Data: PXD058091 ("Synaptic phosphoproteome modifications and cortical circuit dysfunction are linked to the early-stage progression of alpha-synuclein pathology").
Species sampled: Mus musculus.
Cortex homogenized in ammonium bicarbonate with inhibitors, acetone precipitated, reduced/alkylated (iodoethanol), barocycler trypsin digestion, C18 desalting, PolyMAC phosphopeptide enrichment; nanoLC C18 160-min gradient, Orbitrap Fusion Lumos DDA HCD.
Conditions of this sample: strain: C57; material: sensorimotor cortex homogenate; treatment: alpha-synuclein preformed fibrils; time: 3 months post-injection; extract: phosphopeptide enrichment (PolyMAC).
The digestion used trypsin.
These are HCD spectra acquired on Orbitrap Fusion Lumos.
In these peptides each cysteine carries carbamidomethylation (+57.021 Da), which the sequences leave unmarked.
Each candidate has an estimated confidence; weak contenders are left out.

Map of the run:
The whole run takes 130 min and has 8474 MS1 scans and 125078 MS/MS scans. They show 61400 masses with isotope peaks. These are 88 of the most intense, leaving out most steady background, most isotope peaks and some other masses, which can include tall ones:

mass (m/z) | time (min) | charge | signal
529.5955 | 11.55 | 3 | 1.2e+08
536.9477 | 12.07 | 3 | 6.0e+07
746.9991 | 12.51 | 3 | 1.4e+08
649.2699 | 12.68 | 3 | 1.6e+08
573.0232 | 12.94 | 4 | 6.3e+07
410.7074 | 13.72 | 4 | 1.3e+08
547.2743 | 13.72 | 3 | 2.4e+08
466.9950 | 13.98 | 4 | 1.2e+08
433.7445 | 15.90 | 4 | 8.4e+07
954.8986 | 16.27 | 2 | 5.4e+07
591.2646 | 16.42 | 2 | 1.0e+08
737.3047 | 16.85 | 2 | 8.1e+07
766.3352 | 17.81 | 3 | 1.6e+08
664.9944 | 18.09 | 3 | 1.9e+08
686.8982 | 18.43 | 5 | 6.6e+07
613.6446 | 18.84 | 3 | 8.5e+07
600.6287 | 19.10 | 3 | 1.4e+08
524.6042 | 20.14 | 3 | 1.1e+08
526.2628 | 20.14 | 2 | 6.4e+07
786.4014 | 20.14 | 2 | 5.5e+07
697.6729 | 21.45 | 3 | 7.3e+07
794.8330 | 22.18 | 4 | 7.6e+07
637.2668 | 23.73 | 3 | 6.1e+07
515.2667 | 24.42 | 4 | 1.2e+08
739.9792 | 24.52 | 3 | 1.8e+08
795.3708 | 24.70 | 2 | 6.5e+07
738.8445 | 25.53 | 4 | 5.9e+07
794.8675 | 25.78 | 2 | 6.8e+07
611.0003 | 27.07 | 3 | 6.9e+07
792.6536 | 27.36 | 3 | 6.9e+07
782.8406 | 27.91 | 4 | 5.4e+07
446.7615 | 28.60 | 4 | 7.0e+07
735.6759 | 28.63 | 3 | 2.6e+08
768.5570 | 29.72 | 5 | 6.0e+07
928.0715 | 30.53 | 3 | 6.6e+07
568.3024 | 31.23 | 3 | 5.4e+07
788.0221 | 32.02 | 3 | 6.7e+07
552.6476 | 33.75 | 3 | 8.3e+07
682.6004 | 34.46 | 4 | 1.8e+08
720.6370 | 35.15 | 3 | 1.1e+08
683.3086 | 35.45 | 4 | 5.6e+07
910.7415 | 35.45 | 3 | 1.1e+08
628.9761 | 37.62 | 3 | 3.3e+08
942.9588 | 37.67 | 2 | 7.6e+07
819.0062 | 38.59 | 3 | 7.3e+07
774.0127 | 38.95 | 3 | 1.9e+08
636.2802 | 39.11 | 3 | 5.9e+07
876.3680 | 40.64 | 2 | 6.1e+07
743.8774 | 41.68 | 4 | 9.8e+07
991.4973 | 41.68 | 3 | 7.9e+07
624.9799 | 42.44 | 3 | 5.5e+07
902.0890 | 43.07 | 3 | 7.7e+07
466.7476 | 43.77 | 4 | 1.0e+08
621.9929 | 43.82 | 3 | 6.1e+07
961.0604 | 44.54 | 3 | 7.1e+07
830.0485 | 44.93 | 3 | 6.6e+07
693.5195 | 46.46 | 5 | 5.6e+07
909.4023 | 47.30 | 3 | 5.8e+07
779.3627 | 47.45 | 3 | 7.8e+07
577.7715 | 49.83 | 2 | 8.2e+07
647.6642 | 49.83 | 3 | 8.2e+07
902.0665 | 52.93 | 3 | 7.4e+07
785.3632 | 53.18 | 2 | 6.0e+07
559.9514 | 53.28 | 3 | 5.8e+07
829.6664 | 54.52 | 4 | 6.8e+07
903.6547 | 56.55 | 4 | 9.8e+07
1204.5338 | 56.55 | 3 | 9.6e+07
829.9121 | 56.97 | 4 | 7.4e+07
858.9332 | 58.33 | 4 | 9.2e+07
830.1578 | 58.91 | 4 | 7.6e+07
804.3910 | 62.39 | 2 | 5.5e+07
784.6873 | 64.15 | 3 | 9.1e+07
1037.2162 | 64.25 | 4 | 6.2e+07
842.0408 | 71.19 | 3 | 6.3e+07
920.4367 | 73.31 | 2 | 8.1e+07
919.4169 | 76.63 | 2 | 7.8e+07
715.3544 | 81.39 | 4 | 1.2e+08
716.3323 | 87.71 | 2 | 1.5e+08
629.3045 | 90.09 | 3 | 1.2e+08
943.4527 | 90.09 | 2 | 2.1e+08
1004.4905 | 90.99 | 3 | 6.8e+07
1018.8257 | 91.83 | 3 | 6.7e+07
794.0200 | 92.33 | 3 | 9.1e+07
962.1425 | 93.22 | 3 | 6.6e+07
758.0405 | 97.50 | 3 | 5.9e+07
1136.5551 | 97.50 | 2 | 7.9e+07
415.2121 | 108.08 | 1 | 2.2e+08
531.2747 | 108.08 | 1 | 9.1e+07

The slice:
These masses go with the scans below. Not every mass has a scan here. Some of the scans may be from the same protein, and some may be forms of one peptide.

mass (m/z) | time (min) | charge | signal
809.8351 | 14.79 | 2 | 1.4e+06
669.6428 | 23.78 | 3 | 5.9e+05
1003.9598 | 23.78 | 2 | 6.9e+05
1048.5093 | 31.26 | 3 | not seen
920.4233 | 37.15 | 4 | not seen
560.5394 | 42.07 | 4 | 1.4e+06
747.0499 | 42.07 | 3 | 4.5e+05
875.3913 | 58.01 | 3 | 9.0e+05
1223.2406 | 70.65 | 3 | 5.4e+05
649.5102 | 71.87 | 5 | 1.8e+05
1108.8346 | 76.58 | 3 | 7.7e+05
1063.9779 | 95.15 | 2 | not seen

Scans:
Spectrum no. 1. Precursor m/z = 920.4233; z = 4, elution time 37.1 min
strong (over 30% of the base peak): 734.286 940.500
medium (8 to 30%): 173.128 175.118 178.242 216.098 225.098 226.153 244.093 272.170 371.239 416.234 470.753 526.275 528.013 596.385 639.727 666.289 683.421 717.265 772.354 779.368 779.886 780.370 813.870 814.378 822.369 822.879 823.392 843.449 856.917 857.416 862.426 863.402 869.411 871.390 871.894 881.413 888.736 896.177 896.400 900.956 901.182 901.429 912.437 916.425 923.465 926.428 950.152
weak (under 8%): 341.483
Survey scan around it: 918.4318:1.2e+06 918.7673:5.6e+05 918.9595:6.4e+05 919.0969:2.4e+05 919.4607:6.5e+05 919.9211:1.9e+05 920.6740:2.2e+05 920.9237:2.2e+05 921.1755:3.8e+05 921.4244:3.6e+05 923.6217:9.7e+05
Peak identities: y1 175.12; y3 371.24; y5 596.39; y6 683.42; y7 843.45; y8 940.50; y8 2+ 470.75; y14 2+ 779.89; y16 2+ 856.92; y8-NH3 923.47; b7-H3PO4 734.29; b13-H3PO4 2+ 666.29; b15-H3PO4 2+ 779.37; b16-H3PO4 2+ 822.88; internal SQ 216.10; internal SH 225.10; internal PK 226.15; internal NE 244.09; y16 2+ M+1 857.42
Top candidate: [Acetyl]-ANENHGS[Phospho]PREGASLLSHSPGTSSQSQPCSPKPVR
Estimated probability: 85%
Runners-up: none close

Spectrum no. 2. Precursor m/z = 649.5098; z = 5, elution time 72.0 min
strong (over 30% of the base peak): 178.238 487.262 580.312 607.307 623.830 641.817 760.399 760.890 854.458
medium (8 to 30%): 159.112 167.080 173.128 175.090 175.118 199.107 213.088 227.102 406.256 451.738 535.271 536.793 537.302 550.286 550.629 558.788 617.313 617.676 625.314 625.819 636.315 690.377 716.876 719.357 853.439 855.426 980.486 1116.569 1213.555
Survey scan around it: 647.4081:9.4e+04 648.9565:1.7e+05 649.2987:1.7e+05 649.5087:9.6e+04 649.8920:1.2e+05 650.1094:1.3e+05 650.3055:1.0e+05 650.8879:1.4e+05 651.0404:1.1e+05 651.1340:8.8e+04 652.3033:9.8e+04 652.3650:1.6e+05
Peak identities: y1 175.12; y9 2+ 451.74; y10 2+ 487.26; y11 2+ 536.79; y12 2+ 580.31; y13 2+ 623.83; y15 2+ 716.88; y16 2+ 760.40; a2 175.09
Top candidate: MAMGVSALTHS[Phospho]PSSSSISSVSSVASSVGGRPSR
Estimated probability: 40%
Runners-up: MAMGVS[Phospho]ALTHSPSSSSISSVSSVASSVGGRPSR - 15%; MAMGVSALTHSPS[Phospho]SSSISSVSSVASSVGGRPSR - 10%; MAMGVSALTHSPSSS[Phospho]SISSVSSVASSVGGRPSR - 10%
The site of the modification is ambiguous.

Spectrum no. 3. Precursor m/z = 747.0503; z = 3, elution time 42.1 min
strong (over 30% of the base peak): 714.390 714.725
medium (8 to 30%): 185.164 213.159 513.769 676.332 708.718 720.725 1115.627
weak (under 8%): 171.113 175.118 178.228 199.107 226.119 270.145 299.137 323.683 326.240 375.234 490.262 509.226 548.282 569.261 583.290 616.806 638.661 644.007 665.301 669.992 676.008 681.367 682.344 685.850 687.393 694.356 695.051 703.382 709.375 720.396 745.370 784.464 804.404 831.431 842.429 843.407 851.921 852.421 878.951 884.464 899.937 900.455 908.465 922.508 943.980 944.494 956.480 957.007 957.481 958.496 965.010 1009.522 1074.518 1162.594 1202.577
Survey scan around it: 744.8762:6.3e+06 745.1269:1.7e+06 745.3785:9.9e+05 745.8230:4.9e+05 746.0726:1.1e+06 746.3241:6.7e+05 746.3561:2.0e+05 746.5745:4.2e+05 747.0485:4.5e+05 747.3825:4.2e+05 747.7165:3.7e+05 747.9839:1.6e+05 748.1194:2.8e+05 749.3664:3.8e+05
Peak identities: y1 175.12; y3 375.23; y4 490.26; y5 2+ 323.68; y9 2+ 513.77; y17 3+ 676.33; b2 213.16; b3 326.24; y10-H3PO4 2+ 548.28; y11-H3PO4 2+ 616.81; y15-H3PO4 2+ 851.92; y16-H3PO4 2+ 908.47; y17-H3PO4 2+ 965.01; b10-H3PO4 1115.63; a2 185.16; precursor-H3PO4 3+ 714.39; precursor-H3PO4 3+ M+1 714.73; y15-H3PO4 2+ M+1 852.42
Top candidate: VLLLEANRHS[Phospho]PGPERDLSR
Estimated probability: 99%
Runners-up: none close

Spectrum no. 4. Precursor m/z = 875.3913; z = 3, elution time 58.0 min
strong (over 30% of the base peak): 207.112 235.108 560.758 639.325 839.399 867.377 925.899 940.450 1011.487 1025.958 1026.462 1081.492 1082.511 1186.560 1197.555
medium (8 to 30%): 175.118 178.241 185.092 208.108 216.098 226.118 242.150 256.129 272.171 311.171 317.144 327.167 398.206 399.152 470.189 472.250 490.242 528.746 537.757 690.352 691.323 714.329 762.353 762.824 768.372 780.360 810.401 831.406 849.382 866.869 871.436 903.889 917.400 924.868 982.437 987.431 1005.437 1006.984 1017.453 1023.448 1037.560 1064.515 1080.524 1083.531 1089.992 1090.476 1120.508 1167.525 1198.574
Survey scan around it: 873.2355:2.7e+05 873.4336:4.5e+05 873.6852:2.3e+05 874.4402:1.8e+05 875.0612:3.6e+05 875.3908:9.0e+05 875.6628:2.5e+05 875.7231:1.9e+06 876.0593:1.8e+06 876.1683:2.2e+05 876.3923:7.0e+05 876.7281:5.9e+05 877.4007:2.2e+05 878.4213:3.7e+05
Peak identities: y1 175.12; y2 272.17; y4 490.24; y9 1120.51; y9 2+ 560.76; b2 235.11; y13-H3PO4 2+ 762.82; y16-H3PO4 2+ 925.90; y17-H3PO4 2+ 982.44; y18-H3PO4 2+ 1025.96; y19-H3PO4 2+ 1089.99; a2 207.11; internal TPQ 327.17; y18-H3PO4 2+ M+1 1026.46
Top candidate: AYLQSITPQGYS[Phospho]DSEERESMPR
Estimated probability: 70%
Runners-up: AYLQSIT[Phospho]PQGYSDSEERESMPR - 20%
The site of the modification is ambiguous.

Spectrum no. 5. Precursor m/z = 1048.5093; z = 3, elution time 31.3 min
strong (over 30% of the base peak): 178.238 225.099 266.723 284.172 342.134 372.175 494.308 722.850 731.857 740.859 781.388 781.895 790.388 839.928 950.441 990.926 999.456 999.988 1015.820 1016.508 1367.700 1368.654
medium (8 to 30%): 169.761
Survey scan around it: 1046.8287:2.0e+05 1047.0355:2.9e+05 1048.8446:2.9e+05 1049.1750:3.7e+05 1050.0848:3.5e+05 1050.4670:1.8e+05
Peak identities: y2 284.17; y4 494.31; b2 225.10; b16 2+ 740.86; b17 2+ 790.39; b18 2+ 839.93; y14-H3PO4 1367.70; b16-H2O 2+ 731.86; b17-H2O 2+ 781.39; b17-H2O 2+ M+1 781.90
Top candidate: HSSPVGRPSVGSASSSVVASTSGSKEGS[Phospho]PLHK
Estimated probability: 45%
Runners-up: none close

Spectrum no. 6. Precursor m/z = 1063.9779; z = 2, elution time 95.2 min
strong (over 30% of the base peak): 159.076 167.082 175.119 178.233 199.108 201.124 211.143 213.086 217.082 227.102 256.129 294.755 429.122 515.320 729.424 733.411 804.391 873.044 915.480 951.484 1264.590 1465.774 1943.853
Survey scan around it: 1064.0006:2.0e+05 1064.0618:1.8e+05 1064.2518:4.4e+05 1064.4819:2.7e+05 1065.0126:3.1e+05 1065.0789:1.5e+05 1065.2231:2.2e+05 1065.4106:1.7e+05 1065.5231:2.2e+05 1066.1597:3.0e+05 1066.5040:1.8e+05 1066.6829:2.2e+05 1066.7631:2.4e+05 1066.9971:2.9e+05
Peak identities: no assignments
Top candidate: unidentified

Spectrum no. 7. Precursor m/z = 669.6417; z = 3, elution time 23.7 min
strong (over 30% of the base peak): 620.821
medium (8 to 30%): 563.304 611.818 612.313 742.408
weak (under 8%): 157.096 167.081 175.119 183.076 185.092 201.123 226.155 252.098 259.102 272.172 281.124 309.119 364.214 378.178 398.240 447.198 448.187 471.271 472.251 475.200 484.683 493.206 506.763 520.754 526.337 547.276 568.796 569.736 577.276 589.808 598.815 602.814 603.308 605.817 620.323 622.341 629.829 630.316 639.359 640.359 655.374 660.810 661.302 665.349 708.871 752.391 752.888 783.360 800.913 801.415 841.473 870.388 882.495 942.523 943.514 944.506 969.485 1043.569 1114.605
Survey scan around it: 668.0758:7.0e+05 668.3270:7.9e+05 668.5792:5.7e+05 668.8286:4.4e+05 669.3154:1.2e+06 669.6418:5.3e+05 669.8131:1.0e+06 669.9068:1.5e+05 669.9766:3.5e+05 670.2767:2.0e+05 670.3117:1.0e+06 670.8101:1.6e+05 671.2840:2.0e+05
Peak identities: y4 398.24; y5 526.34; y6 655.37; y7 742.41; y8 841.47; y9 942.52; y10 1043.57; y11 1114.61; y14 2+ 665.35; y15 2+ 708.87; y16 2+ 752.39; y17 2+ 800.91; b2 183.08; y2-H2O 226.16; b3-H3PO4 252.10; b4-H3PO4 309.12; b6-H3PO4 493.21; y16 2+ M+1 752.89; y17 2+ M+1 801.42
Top candidate: [Gln->pyro-Glu]-QAS[Phospho]GPSSSGAATTVSEKPGPK
Estimated probability: 98%
Runners-up: none close

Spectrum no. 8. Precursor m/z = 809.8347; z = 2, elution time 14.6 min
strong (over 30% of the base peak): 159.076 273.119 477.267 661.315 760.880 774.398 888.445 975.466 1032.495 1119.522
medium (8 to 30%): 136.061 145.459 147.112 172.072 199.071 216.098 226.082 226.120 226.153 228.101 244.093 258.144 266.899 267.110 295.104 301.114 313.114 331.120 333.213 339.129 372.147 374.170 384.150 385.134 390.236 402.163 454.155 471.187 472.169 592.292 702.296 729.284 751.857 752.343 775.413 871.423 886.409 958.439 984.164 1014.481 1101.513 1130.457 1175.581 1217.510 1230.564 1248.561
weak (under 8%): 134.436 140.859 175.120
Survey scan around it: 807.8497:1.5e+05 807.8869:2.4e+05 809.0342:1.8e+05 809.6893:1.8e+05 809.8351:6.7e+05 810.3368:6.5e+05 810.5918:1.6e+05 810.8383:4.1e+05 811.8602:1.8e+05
Peak identities: y1 147.11; y3 333.21; y4 390.24; y5 477.27; y6 592.29; y11 1130.46; y12 1217.51; b2 159.08; b3 273.12; b4 402.16; y7-H3PO4 661.32; y8-H3PO4 774.40; y9-H3PO4 888.45; y10-H3PO4 975.47; y11-H3PO4 1032.50; y12-H3PO4 1119.52; y13-H3PO4 1248.56; b4-H2O 384.15; b4-NH3 385.13; b5-H2O 471.19; b5-NH3 472.17; b8-H2O 729.28; a4 374.17; internal GN 172.07; internal NE-CO 216.10; internal NE-H2O 226.08; internal NE 244.09; internal GNE 301.11
Top candidate: TGNESGSNLS[Phospho]DSGSVK
Estimated probability: 99%
Runners-up: none close

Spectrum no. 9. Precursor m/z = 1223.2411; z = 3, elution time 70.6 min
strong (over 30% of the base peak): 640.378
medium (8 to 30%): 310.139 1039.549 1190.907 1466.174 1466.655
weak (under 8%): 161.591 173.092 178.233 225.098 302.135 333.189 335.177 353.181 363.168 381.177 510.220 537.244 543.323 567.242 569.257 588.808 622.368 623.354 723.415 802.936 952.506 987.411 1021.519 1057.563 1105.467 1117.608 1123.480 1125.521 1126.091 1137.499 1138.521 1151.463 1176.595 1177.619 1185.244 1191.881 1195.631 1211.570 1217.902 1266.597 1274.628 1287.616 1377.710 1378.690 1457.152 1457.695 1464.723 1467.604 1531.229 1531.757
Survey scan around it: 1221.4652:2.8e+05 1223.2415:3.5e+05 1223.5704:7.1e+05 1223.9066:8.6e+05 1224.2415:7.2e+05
Peak identities: y3 333.19; y5 543.32; y6 640.38; b3 310.14; b4 381.18; b5 510.22; b6 567.24; b12 1151.46; y6-H2O 622.37; y6-NH3 623.35; y7-H3PO4 723.42; y11-H3PO4 1039.55; y12-H3PO4 2+ 588.81; b4-H2O 363.17; a4 353.18; internal TA 173.09; internal HS 225.10; internal TAE 302.14
Top candidate: [Gln->pyro-Glu]-QPTAEGSGSDTHSVESLTAQNLSLHSGTAT[Phospho]PPLTGR
Estimated probability: 75%
Runners-up: [Gln->pyro-Glu]-QPTAEGSGSDTHSVESLTAQNLSLHS[Phospho]GTATPPLTGR - 5%
The site of the modification is ambiguous.

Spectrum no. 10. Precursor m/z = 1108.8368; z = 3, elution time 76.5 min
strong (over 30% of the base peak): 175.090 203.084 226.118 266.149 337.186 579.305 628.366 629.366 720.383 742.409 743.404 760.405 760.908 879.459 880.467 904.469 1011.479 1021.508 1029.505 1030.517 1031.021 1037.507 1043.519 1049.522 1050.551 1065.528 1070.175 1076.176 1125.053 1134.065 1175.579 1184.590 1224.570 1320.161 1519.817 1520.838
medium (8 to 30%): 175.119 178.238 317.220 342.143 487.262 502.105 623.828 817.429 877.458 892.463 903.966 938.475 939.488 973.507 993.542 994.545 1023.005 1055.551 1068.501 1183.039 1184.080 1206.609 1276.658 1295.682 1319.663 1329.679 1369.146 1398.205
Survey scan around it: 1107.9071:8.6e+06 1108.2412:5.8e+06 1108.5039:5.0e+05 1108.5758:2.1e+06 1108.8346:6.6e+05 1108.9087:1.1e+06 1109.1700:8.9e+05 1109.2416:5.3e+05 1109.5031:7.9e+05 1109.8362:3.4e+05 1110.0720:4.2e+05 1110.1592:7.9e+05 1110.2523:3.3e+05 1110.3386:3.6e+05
Peak identities: y1 175.12; y10 973.51; y10 2+ 487.26; y13 2+ 623.83; y16 2+ 760.41; y19 2+ 903.97; b2 203.08; y11-NH3 1055.55; y20-H3PO4 2+ 938.48; y22-H3PO4 2+ 1030.52; y24-NH3 2+ 1183.04; b11-H3PO4 1068.50; a2 175.09; y16 2+ M+1 760.91; y19 2+ M+1 904.47; y22-H3PO4 2+ M+1 1031.02
Top candidate: MAMGVS[Phospho]ALTHSPSS[Phospho]SSISSVSSVASSVGGRPSR isolated at M+1
Estimated probability: 30%
Runners-up: MAMGVSALTHS[Phospho]PSS[Phospho]SSISSVSSVASSVGGRPSR isolated at M+1 - 25%; MAMGVSALT[Phospho]HSPSS[Phospho]SSISSVSSVASSVGGRPSR isolated at M+1 - 10%
The site of the modification is ambiguous.

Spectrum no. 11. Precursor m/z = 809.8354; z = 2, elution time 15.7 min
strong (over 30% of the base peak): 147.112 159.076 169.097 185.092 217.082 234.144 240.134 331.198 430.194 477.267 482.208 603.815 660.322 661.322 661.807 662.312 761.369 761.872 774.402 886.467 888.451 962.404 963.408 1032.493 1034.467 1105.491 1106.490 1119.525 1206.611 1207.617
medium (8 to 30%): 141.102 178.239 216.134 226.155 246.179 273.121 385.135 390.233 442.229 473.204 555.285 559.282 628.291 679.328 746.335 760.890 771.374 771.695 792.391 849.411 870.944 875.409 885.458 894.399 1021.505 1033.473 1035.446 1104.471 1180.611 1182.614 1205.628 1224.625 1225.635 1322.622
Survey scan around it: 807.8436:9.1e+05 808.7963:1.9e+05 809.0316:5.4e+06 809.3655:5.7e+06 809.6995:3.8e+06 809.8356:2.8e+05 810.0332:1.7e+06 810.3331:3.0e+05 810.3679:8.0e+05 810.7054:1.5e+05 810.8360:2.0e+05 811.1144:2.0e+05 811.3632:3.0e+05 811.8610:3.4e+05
Same precursor as scan 8. Shared peaks include that scan's b2, b3, y1, y4 and y5.
Peak identities: y1 147.11; y2 246.18; y4 390.23; y5 477.27; b2 159.08; b3 273.12; y7-H3PO4 661.32; y8-H3PO4 774.40; y9-H3PO4 888.45; y11-H3PO4 1032.49; y12-H3PO4 1119.53; b4-NH3 385.14
Top candidate: TGNESGSNLS[Phospho]DSGSVK
Estimated probability: 90%
Runners-up: TGNESGS[Phospho]NLSDSGSVK - 5%
The site of the modification is ambiguous.

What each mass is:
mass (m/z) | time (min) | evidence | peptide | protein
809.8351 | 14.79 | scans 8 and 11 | TGNESGSNLS[Phospho]DSGSVK | Clip2
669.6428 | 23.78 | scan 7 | [Gln->pyro-Glu]-QAS[Phospho]GPSSSGAATTVSEKPGPK | Clip2
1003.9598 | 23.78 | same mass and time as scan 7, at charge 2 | [Gln->pyro-Glu]-QAS[Phospho]GPSSSGAATTVSEKPGPK | Clip2
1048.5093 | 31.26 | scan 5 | HSSPVGRPSVGSASSSVVASTSGSKEGS[Phospho]PLHK (only a guess) | Clip2, if the peptide is right
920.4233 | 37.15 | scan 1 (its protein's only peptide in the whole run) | [Acetyl]-ANENHGS[Phospho]PREGASLLSHSPGTSSQSQPCSPKPVR | Pcif1 (rests on one peptide)
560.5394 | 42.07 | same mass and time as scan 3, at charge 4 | VLLLEANRHS[Phospho]PGPERDLSR | Clip2
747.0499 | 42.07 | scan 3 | VLLLEANRHS[Phospho]PGPERDLSR | Clip2
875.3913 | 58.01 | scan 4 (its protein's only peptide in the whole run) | AYLQSITPQGYS[Phospho]DSEERESMPR (site uncertain) | Zeb2 (rests on one peptide)
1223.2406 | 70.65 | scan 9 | [Gln->pyro-Glu]-QPTAEGSGSDTHSVESLTAQNLSLHSGTAT[Phospho]PPLTGR (site uncertain) | Clip2
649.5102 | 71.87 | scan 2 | MAMGVSALTHS[Phospho]PSSSSISSVSSVASSVGGRPSR (only a guess) | Clip2, if the peptide is right
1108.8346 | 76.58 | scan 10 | MAMGVS[Phospho]ALTHSPSS[Phospho]SSISSVSSVASSVGGRPSR isolated at M+1 (only a guess) | Clip2, if the peptide is right
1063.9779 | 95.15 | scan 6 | no label | -

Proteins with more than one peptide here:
- Scans 3, 7, 8, 9 and 11: 4 peptides of CAP-Gly domain-containing linker protein 2 (Clip2, Q9Z0H8). These scans cover residues 48-68, 149-184, 199-214 and 915-933 of its 1047 residues. Scans 2, 5 and 10 may belong here too.